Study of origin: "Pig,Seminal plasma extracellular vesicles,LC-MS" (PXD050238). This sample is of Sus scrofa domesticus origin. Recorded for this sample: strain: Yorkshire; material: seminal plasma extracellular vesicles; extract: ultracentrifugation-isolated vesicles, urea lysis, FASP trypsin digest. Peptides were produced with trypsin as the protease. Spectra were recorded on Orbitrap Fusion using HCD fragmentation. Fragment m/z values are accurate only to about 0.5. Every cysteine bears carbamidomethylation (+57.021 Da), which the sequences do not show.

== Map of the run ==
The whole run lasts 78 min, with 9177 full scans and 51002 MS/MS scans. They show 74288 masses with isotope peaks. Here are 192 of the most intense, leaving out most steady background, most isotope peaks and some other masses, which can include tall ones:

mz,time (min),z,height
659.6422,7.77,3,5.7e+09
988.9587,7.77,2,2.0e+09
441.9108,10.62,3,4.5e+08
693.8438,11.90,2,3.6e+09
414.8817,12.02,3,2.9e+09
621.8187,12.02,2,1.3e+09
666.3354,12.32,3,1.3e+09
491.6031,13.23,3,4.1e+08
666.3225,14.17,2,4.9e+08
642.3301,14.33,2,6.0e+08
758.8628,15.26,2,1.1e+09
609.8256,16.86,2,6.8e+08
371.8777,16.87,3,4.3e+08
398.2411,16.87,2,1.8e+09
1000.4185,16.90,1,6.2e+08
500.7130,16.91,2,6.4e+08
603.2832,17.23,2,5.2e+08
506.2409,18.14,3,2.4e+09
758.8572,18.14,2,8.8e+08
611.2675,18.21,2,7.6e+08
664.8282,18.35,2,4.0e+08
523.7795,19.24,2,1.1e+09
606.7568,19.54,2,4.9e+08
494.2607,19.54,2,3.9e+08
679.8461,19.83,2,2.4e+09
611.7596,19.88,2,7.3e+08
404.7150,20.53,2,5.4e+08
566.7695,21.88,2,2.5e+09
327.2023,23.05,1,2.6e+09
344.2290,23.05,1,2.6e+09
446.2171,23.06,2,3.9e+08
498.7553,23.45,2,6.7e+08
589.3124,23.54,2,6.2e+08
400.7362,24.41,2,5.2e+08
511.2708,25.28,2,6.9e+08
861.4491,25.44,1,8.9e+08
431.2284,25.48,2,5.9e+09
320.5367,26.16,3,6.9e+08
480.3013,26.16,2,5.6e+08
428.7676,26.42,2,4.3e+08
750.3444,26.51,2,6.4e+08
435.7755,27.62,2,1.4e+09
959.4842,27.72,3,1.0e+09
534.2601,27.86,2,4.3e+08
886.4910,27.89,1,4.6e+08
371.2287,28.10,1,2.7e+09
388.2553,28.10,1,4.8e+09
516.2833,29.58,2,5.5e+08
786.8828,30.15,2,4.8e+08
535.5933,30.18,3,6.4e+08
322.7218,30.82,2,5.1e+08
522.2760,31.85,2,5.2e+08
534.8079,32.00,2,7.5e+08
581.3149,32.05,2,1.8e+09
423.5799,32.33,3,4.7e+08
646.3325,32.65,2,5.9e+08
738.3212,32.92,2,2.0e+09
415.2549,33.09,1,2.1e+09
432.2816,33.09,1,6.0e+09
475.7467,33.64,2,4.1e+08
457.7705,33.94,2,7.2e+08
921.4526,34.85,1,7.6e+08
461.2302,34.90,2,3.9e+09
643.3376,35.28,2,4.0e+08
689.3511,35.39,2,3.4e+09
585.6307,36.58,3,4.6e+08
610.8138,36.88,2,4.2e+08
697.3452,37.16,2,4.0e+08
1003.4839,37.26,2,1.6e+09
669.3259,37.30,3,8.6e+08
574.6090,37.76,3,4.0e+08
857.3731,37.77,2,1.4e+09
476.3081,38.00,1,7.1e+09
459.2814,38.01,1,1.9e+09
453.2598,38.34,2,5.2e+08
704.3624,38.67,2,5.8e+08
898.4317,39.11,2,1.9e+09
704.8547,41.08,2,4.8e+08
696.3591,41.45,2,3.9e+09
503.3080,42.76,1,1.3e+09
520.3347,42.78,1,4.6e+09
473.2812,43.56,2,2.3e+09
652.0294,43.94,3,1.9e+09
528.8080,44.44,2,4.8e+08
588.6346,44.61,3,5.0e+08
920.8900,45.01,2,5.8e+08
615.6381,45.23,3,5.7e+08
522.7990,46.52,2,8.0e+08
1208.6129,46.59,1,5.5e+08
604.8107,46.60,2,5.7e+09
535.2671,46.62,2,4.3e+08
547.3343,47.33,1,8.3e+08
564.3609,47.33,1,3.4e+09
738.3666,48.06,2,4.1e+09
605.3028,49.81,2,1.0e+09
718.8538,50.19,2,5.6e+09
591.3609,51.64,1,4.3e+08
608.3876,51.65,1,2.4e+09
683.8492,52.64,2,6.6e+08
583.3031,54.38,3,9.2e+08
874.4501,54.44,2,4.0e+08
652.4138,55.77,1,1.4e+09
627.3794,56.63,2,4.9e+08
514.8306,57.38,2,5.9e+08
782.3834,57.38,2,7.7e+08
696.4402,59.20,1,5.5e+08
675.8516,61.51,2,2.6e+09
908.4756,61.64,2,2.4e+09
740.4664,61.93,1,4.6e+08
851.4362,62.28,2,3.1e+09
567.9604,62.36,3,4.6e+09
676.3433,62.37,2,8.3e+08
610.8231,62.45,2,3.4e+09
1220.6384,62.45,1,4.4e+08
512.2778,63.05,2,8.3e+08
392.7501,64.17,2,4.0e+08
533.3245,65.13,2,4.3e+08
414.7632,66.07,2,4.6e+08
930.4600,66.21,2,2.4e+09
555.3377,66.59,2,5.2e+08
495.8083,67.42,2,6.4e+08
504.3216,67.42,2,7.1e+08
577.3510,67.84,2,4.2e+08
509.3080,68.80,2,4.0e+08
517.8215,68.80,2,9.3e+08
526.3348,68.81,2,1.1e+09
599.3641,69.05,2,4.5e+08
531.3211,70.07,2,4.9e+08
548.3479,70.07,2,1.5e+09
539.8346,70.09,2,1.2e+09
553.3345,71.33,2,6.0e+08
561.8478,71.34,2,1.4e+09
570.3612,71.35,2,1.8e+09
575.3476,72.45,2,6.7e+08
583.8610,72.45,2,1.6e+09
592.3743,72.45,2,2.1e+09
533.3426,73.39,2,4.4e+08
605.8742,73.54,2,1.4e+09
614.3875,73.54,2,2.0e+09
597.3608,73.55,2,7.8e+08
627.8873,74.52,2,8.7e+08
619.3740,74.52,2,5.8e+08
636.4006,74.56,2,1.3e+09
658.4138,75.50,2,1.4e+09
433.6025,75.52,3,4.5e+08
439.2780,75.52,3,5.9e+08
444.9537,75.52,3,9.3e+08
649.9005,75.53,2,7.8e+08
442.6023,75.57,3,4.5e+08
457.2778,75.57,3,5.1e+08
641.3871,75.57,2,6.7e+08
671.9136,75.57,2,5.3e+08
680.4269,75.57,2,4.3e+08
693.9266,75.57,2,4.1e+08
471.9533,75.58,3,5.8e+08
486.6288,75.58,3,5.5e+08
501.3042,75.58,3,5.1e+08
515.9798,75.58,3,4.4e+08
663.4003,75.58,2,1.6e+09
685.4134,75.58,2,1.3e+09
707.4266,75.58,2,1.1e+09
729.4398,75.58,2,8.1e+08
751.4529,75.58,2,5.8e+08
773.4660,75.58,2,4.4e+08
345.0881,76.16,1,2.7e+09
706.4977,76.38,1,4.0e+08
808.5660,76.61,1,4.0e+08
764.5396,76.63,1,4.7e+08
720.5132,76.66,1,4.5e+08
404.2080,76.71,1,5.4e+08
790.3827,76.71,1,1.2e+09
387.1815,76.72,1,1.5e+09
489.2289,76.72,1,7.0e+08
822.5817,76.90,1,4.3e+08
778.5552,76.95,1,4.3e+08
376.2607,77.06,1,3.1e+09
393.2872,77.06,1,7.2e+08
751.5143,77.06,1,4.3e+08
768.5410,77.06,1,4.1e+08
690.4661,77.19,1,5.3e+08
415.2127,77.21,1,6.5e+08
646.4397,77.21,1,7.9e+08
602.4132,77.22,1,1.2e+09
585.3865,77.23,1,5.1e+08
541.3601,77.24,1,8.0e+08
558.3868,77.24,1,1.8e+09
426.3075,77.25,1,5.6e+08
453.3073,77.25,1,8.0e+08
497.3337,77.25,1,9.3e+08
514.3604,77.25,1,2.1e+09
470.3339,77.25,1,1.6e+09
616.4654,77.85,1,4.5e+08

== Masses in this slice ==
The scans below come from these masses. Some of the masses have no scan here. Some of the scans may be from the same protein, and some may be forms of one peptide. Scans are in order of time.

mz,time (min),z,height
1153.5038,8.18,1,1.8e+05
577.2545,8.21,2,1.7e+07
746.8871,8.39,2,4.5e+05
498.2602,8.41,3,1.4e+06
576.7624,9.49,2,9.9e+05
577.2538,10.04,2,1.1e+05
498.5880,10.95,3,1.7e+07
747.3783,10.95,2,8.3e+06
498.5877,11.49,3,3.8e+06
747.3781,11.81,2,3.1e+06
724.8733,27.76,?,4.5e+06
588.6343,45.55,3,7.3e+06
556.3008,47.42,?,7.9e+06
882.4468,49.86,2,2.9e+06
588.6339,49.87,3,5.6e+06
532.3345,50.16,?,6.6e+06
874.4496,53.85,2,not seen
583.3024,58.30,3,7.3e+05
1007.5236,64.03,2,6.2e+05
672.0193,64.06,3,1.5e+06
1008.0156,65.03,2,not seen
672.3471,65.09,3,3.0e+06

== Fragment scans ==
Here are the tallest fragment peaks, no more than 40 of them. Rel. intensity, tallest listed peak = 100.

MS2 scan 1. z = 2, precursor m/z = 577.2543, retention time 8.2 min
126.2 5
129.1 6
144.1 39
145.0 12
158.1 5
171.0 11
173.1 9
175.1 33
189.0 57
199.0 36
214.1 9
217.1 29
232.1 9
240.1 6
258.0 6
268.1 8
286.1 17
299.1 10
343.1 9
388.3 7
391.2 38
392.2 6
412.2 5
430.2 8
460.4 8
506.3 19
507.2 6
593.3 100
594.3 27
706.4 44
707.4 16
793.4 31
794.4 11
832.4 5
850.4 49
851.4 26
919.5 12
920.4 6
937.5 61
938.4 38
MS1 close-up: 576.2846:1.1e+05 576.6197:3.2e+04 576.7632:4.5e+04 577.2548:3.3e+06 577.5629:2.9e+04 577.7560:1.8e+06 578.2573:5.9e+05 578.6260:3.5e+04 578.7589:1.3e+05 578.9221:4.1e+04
ID: DTSGSISN(deam)TDR - 0.98
From: Major seminal plasma glycoprotein PSP-II (P35496)
Peak assignments: y1-NH3 = 158.1; y1 = 175.1; a2 = 189.0; b2-H2O = 199.0; b2 = 217.1; b3-H2O = 286.1; b4-H2O = 343.1; y7-H2O²⁺ = 388.3; y3 = 391.2; y3 isotope = 392.2; b5-H2O = 430.2; y9-H2O²⁺ = 460.4; y4 = 506.3; y4 isotope = 507.2; y5 = 593.3; y5 isotope = 594.3; y6 = 706.4; y6 isotope = 707.4; y7 = 793.4; y7 isotope = 794.4; y8-H2O = 832.4; y8 = 850.4; y8 isotope = 851.4; y9-H2O = 919.5; y9 = 937.5; y9 isotope = 938.4

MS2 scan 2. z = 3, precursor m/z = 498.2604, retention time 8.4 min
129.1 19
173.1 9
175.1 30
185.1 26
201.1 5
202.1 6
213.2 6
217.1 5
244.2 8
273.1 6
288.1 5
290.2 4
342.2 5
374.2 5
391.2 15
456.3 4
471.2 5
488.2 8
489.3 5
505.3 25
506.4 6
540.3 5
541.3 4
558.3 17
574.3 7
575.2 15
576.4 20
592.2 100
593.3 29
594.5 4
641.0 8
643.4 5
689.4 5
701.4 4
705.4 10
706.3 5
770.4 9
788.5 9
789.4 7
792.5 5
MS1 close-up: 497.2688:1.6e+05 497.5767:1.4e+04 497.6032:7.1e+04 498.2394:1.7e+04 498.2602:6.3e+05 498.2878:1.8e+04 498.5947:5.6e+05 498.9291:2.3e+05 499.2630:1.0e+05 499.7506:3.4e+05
ID: VIKDTSGSISNTDR - 0.99
From: Major seminal plasma glycoprotein PSP-II (P35496)
Peak assignments: y1 = 175.1; a2 = 185.1; b2 = 213.2; y2 = 290.2; b7-H2O²⁺ = 342.2; y3-NH3 = 374.2; y3 = 391.2; b4 = 456.3; y4-NH3 = 488.2; y4 = 505.3; y4 isotope = 506.4; b5-NH3 = 540.3; y5-H2O = 574.3; y5-NH3 = 575.2; y5 = 592.2; y5 isotope = 593.3; y12²⁺ = 641.0; b7 = 701.4; y6 = 705.4; y6 isotope = 706.3; b8-H2O = 770.4; b8 = 788.5; y7 = 792.5

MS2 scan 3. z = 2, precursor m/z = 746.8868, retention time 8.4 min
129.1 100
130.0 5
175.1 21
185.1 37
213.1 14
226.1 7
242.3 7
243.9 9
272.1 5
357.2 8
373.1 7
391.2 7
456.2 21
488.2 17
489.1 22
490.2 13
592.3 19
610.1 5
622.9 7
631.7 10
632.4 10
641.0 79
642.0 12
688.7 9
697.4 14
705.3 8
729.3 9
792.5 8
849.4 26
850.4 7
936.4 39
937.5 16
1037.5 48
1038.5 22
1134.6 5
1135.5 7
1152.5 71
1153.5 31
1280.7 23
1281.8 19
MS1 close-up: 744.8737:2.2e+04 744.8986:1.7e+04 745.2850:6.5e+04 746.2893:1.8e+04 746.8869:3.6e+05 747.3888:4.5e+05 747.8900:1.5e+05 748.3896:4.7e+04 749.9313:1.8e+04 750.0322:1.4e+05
The same neutral mass as scan 2, at another charge and at about the same time. Recurring here: that scan's b2, b4, y1, y3, y5, y6, y7 and y12²⁺.
ID: VIKDTSGSISNTDR - 0.99
From: Major seminal plasma glycoprotein PSP-II (P35496)
Peak assignments: y1 = 175.1; a2 = 185.1; b2 = 213.1; y2-H2O = 272.1; y3-H2O = 373.1; y3 = 391.2; b4 = 456.2; y4-NH3 = 488.2; y5 = 592.3; y12²⁺ = 641.0; y13²⁺ = 697.4; y6 = 705.3; y7 = 792.5; y8 = 849.4; y8 isotope = 850.4; y9 = 936.4; y9 isotope = 937.5; y10 = 1037.5; y10 isotope = 1038.5; y11-H2O = 1134.6; y11-NH3 = 1135.5; y11 = 1152.5; y11 isotope = 1153.5; y12 = 1280.7; y12 isotope = 1281.8

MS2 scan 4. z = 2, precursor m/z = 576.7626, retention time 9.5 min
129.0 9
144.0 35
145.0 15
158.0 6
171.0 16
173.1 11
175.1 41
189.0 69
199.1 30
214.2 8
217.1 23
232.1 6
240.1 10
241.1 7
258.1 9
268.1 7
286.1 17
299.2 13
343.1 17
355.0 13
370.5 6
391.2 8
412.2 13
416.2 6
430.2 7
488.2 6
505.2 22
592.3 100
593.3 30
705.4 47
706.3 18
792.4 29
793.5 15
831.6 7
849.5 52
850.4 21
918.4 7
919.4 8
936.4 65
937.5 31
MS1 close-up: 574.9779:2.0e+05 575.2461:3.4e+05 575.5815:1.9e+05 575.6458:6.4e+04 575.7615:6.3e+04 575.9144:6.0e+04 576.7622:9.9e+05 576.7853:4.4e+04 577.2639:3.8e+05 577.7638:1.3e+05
Compared with scan 1, the neutral mass is about 0.98 Da lighter. Shared peaks include scan 1's b2, y1 and y3.
ID: DTSGSISNTDR - 0.99
From: Major seminal plasma glycoprotein PSP-II (P35496)
Peak assignments: y1-NH3 = 158.0; y1 = 175.1; a2 = 189.0; b2-H2O = 199.1; b2 = 217.1; b3-H2O = 286.1; b4-H2O = 343.1; y3 = 391.2; y8-H2O²⁺ = 416.2; b5-H2O = 430.2; y4-NH3 = 488.2; y4 = 505.2; y5 = 592.3; y5 isotope = 593.3; y6 = 705.4; y6 isotope = 706.3; y7 = 792.4; y7 isotope = 793.5; y8 = 849.5; y8 isotope = 850.4; y9-H2O = 918.4; y9-NH3 = 919.4; y9 = 936.4; y9 isotope = 937.5

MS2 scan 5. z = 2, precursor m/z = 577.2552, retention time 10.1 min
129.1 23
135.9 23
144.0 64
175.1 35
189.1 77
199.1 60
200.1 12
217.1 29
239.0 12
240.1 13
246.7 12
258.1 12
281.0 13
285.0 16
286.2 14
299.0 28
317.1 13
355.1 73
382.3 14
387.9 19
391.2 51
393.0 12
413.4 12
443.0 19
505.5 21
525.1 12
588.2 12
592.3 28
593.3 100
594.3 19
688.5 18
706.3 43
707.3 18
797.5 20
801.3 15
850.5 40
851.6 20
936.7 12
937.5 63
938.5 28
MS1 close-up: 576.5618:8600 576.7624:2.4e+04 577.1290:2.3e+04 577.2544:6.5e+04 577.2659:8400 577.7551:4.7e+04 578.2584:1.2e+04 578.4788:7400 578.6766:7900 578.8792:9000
The same precursor as scan 1, but 2 min later. The peaks in common include scan 1's b2, y1, y3, y5, y6, y8 and y9.
ID: DTSGSISN(deam)TDR - 0.95
From: Major seminal plasma glycoprotein PSP-II (P35496)
Peak assignments: y1 = 175.1; a2 = 189.1; b2-H2O = 199.1; b2 = 217.1; y3 = 391.2; y5 = 593.3; y5 isotope = 594.3; y6 = 706.3; y6 isotope = 707.3; y8 = 850.5; y8 isotope = 851.6; y9 = 937.5; y9 isotope = 938.5

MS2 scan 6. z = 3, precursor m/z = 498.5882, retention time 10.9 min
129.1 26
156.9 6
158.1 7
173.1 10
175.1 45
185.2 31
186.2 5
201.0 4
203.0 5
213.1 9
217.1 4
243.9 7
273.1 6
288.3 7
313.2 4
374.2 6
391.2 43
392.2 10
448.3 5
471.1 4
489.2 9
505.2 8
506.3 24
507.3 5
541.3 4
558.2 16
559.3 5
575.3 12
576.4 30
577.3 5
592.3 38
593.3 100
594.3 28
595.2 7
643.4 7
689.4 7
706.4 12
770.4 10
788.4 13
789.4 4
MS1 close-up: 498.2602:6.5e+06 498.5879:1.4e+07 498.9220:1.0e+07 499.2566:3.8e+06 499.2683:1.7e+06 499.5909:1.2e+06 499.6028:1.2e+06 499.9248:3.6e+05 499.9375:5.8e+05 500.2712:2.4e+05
Compared with scan 2, this peptide measures about 0.98 Da heavier. Recurring here: that scan's b2, b8, y1 and y3.
ID: VIKDTSGSISN(deam)TDR - 0.98
From: Major seminal plasma glycoprotein PSP-II (P35496)
Peak assignments: y1-NH3 = 158.1; y1 = 175.1; a2 = 185.2; b2 = 213.1; y2-NH3 = 273.1; a3 = 313.2; y3-NH3 = 374.2; y3 = 391.2; y3 isotope = 392.2; y4-NH3 = 489.2; y4 = 506.3; y4 isotope = 507.3; y5-H2O = 575.3; y5 = 593.3; y5 isotope = 594.3; y6 = 706.4; b8-H2O = 770.4; b8 = 788.4; b8 isotope = 789.4

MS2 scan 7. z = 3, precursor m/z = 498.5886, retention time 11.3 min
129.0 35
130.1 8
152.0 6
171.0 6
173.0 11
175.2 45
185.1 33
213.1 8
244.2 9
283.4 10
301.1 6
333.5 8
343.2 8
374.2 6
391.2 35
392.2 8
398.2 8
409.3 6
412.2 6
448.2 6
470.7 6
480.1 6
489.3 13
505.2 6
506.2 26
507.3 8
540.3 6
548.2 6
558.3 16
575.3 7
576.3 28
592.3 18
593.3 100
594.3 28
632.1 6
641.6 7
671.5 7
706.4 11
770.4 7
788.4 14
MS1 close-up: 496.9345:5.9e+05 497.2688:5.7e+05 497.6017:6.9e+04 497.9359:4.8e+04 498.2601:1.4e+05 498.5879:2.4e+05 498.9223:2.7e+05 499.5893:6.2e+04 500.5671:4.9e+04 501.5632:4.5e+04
Same precursor as scan 6 and at about the same time. The peaks in common include scan 6's b2, b8, y1, y3, y4, y5 and y6.
ID: VIKDTSGSISN(deam)TDR - 0.98
From: Major seminal plasma glycoprotein PSP-II (P35496)
Peak assignments: y1 = 175.2; a2 = 185.1; b2 = 213.1; y3-NH3 = 374.2; y3 = 391.2; y3 isotope = 392.2; y4-NH3 = 489.3; y4 = 506.2; y4 isotope = 507.3; b5-NH3 = 540.3; y5-H2O = 575.3; y5-NH3 = 576.3; y5 = 593.3; y5 isotope = 594.3; y6 = 706.4; b8-H2O = 770.4; b8 = 788.4

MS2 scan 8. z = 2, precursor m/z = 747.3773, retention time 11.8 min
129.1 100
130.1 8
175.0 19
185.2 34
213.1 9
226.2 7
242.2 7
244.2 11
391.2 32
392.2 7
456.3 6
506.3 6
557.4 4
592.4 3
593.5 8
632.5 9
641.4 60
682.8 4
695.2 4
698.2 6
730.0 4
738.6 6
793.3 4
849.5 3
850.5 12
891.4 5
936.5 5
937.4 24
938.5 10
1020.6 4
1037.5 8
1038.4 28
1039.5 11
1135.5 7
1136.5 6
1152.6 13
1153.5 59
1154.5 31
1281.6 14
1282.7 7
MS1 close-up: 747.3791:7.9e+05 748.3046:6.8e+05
Same neutral mass as scan 6, at another charge. Recurring here: that scan's b2, y1, y3 and y4.
ID: VIKDTSGSISN(deam)TDR - 0.95
From: Major seminal plasma glycoprotein PSP-II (P35496)
Peak assignments: y1 = 175.0; a2 = 185.2; b2 = 213.1; y3 = 391.2; y3 isotope = 392.2; b4 = 456.3; y4 = 506.3; b5 = 557.4; y12-H2O²⁺ = 632.5; y12²⁺ = 641.4; y7 = 793.3; y8 = 850.5; y9 = 937.4; y9 isotope = 938.5; y10-H2O = 1020.6; y10 = 1038.4; y10 isotope = 1039.5; y11-H2O = 1135.5; y11 = 1153.5; y11 isotope = 1154.5; y12 = 1281.6; y12 isotope = 1282.7

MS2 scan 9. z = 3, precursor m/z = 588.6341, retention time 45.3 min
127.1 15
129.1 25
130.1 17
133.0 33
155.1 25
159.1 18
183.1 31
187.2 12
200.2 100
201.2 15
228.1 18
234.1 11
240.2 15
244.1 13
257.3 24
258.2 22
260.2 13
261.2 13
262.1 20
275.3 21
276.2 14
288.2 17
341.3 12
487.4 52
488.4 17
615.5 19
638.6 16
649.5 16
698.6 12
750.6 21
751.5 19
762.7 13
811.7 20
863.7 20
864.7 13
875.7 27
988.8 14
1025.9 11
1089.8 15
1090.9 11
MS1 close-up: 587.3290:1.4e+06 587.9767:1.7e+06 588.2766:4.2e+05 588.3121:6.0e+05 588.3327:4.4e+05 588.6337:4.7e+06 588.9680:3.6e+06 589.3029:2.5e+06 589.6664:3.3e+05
ID: NLCTWTILM(ox)KPDQK - 0.99
From: Major seminal plasma glycoprotein PSP-II (P35496)
Peak assignments: imm W = 159.1; a2 = 200.2; b2 = 228.1; y2-H2O = 257.3; y2 = 275.3; y4 = 487.4; y4 isotope = 488.4; y5 = 615.5; y10²⁺ = 638.6; y6 = 762.7; y7 = 875.7; y8 = 988.8; y9 = 1089.8; y9 isotope = 1090.9

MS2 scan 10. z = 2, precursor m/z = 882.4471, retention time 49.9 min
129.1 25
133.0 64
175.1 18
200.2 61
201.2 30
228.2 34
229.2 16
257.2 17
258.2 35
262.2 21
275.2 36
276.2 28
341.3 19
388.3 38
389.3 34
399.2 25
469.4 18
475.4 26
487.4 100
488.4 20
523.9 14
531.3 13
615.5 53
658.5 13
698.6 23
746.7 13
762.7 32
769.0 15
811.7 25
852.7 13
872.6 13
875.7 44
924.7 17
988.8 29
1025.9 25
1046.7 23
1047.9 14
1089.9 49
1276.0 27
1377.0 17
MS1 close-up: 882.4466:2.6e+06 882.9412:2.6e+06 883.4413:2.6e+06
The same neutral mass as scan 9, at another charge, but 5 min later. Recurring here: scan 9's b2, y2, y4, y5, y6, y7, y8 and y9.
ID: NLCTWTILM(ox)KPDQK - 0.99
From: Major seminal plasma glycoprotein PSP-II (P35496)
Peak assignments: a2 = 200.2; b2 = 228.2; y2 = 275.2; b3 = 388.3; y4-H2O = 469.4; y4 = 487.4; y4 isotope = 488.4; y5 = 615.5; b5-NH3 = 658.5; y6 = 762.7; y12²⁺ = 769.0; b7-NH3 = 872.6; y7 = 875.7; y8 = 988.8; y9 = 1089.9; y10 = 1276.0; y11 = 1377.0

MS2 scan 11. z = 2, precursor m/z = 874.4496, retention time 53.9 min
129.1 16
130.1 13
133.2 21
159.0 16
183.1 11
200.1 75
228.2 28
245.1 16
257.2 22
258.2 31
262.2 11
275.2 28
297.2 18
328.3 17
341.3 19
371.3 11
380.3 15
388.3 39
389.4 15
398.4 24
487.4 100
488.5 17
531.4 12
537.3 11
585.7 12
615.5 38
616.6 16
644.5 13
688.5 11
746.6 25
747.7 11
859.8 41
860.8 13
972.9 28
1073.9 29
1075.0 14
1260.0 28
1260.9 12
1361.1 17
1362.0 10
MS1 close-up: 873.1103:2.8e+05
Compared with scan 10, this peptide measures about 15.99 Da lighter. Shared peaks include that scan's b2, b3, y2, y4 and y5. Shifted by that mass: scan 10's y6 to 746.6, y7 to 859.8, y8 to 972.9, y9 to 1073.9, y10 to 1260.0.
ID: NLCTWTILMKPDQK - 0.99
From: Major seminal plasma glycoprotein PSP-II (P35496)
Peak assignments: imm W = 159.0; a2 = 200.1; b2 = 228.2; y2 = 275.2; b3-NH3 = 371.3; b3 = 388.3; y4 = 487.4; y4 isotope = 488.5; y9²⁺ = 537.3; y5 = 615.5; y5 isotope = 616.6; y6 = 746.6; y6 isotope = 747.7; y7 = 859.8; y7 isotope = 860.8; y8 = 972.9; y9 = 1073.9; y9 isotope = 1075.0; y10 = 1260.0; y10 isotope = 1260.9; y11 = 1361.1; y11 isotope = 1362.0

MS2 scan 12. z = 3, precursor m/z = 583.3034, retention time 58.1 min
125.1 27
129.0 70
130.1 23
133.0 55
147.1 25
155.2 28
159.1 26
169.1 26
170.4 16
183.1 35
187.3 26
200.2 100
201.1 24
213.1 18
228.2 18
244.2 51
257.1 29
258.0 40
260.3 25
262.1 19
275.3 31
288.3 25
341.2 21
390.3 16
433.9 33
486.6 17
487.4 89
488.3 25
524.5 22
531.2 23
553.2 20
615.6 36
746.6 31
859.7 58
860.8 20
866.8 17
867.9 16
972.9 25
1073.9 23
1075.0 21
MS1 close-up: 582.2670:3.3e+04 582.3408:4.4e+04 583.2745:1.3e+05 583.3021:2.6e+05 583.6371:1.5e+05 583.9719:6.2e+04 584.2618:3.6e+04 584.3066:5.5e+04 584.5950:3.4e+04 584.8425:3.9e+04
The same neutral mass as scan 11, in a different charge state, but 4 min later. Shared peaks include scan 11's b2, y2, y4, y5, y6, y7, y8 and y9.
ID: NLCTWTILMKPDQK - 0.99
From: Major seminal plasma glycoprotein PSP-II (P35496)
Peak assignments: y1 = 147.1; imm W = 159.1; a2 = 200.2; b2 = 228.2; y2 = 275.3; y3 = 390.3; y4 = 487.4; y4 isotope = 488.3; y5 = 615.6; y6 = 746.6; y7 = 859.7; y7 isotope = 860.8; y8 = 972.9; y9 = 1073.9

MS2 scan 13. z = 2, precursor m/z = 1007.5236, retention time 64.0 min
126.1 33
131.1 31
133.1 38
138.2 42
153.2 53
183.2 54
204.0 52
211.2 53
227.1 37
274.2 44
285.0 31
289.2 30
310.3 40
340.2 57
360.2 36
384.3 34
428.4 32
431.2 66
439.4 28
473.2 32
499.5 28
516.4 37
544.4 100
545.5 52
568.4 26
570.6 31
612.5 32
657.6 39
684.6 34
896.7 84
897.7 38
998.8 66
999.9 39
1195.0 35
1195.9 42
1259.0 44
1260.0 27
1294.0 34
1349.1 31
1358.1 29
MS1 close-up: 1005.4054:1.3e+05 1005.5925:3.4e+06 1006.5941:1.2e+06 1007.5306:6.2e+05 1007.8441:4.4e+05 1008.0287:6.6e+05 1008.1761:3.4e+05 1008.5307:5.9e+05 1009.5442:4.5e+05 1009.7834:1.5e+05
ID: LCAGAAIVFLSTSNTM(ox)TIK - 0.90
From: a variant or close relative of Major seminal plasma glycoprotein PSP-II (P35496)
Peak assignments: b2 = 274.2; b4-H2O = 384.3; b5 = 473.2; b6 = 544.4; b7 = 657.6; y11 = 1259.0; y11 isotope = 1260.0; y12 = 1358.1

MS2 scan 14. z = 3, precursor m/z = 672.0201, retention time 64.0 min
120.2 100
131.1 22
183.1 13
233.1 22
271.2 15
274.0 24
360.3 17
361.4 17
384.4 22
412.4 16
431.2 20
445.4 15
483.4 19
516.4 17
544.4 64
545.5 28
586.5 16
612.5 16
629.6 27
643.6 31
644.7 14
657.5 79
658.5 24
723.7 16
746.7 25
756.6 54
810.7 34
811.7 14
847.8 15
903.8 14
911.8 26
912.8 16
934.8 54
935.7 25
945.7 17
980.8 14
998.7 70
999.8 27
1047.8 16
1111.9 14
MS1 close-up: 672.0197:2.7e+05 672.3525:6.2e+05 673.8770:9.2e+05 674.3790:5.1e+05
ID: LCAGAAIVFLSTSNTM(ox)TIK - 0.99
From: a variant or close relative of Major seminal plasma glycoprotein PSP-II (P35496)
Peak assignments: imm F = 120.2; y2²⁺ = 131.1; y3 = 361.4; b4-H2O = 384.4; a5 = 445.4; a6 = 516.4; b6 = 544.4; b6 isotope = 545.5; b7 = 657.5; b7 isotope = 658.5; y6 = 723.7; b8 = 756.6; y7 = 810.7; y7 isotope = 811.7; b9 = 903.8; y8 = 911.8; y8 isotope = 912.8; b18²⁺ = 934.8; y9 = 998.7; y9 isotope = 999.8; y10 = 1111.9

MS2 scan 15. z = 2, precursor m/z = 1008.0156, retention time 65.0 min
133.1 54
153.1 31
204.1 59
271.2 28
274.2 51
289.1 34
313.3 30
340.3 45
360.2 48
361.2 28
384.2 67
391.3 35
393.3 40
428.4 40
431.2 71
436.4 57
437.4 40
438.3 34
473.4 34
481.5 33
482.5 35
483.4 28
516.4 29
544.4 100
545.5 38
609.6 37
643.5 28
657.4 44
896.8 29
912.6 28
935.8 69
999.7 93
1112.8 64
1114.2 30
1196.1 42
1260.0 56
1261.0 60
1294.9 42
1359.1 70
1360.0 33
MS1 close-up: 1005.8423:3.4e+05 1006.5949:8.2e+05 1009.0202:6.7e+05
Compared with scan 13, this peptide measures about 0.98 Da heavier. Recurring here: scan 13's b2, b5, b6 and b7.
ID: LCAGAAIVFLSTSN(deam)TM(ox)TIK - 0.98
From: a variant or close relative of Major seminal plasma glycoprotein PSP-II (P35496)
Peak assignments: b2 = 274.2; b5 = 473.4; a6 = 516.4; b6 = 544.4; b6 isotope = 545.5; y5 = 609.6; b7 = 657.4; y8 = 912.6; y10 = 1112.8; y11 = 1260.0; y12 = 1359.1; y12 isotope = 1360.0

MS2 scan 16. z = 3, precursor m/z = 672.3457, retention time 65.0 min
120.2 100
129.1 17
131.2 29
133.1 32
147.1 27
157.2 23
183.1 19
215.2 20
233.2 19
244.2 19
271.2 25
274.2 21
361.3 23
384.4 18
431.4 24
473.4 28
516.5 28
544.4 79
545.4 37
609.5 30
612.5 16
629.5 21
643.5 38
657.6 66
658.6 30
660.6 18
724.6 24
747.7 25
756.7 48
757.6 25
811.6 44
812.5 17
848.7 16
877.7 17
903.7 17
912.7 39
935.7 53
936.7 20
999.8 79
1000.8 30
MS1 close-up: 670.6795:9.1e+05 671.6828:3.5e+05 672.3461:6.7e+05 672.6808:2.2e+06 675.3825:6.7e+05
The same neutral mass as scan 15, in a different charge state and at about the same time. The peaks in common include that scan's b2, b5, b6, b7, y5 and y8.
ID: LCAGAAIVFLSTSN(deam)TM(ox)TIK - 0.98
From: a variant or close relative of Major seminal plasma glycoprotein PSP-II (P35496)
Peak assignments: imm F = 120.2; y1 = 147.1; b2 = 274.2; y3 = 361.3; b4-H2O = 384.4; b5 = 473.4; a6 = 516.5; b6 = 544.4; b6 isotope = 545.4; y5 = 609.5; a7 = 629.5; b7 = 657.6; b7 isotope = 658.6; y6 = 724.6; b8 = 756.7; b8 isotope = 757.6; y7 = 811.6; y7 isotope = 812.5; b9 = 903.7; y8 = 912.7; y9 = 999.8; y9 isotope = 1000.8

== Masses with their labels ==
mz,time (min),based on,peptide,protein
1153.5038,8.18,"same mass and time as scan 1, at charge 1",DTSGSISN(deam)TDR,Major seminal plasma glycoprotein PSP-II (P35496)
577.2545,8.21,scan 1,DTSGSISN(deam)TDR,Major seminal plasma glycoprotein PSP-II (P35496)
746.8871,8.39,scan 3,VIKDTSGSISNTDR,Major seminal plasma glycoprotein PSP-II (P35496)
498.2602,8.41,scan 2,VIKDTSGSISNTDR,Major seminal plasma glycoprotein PSP-II (P35496)
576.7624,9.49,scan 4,DTSGSISNTDR,Major seminal plasma glycoprotein PSP-II (P35496)
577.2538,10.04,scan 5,DTSGSISN(deam)TDR,Major seminal plasma glycoprotein PSP-II (P35496)
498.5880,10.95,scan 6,VIKDTSGSISN(deam)TDR,Major seminal plasma glycoprotein PSP-II (P35496)
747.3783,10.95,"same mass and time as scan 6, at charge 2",VIKDTSGSISN(deam)TDR,Major seminal plasma glycoprotein PSP-II (P35496)
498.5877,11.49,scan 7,VIKDTSGSISN(deam)TDR,Major seminal plasma glycoprotein PSP-II (P35496)
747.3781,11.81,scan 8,VIKDTSGSISN(deam)TDR,Major seminal plasma glycoprotein PSP-II (P35496)
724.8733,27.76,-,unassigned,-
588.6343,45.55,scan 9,NLCTWTILM(ox)KPDQK,Major seminal plasma glycoprotein PSP-II (P35496)
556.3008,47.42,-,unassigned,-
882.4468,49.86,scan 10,NLCTWTILM(ox)KPDQK,Major seminal plasma glycoprotein PSP-II (P35496)
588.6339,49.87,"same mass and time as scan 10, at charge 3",NLCTWTILM(ox)KPDQK,Major seminal plasma glycoprotein PSP-II (P35496)
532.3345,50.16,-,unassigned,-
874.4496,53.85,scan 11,NLCTWTILMKPDQK,Major seminal plasma glycoprotein PSP-II (P35496)
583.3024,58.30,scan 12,NLCTWTILMKPDQK,Major seminal plasma glycoprotein PSP-II (P35496)
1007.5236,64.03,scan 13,LCAGAAIVFLSTSNTM(ox)TIK,a variant or close relative of Major seminal plasma glycoprotein PSP-II (P35496)
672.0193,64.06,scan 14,LCAGAAIVFLSTSNTM(ox)TIK,a variant or close relative of Major seminal plasma glycoprotein PSP-II (P35496)
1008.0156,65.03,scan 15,LCAGAAIVFLSTSN(deam)TM(ox)TIK,a variant or close relative of Major seminal plasma glycoprotein PSP-II (P35496)
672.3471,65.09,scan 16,LCAGAAIVFLSTSN(deam)TM(ox)TIK,a variant or close relative of Major seminal plasma glycoprotein PSP-II (P35496)

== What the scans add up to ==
- Scans 1, 2, 3, 4, 5, 6, 7, 8, 9, 10, 11, 12, 13, 14, 15 and 16: 4 peptides of Major seminal plasma glycoprotein PSP-II (P35496) or of its close relatives.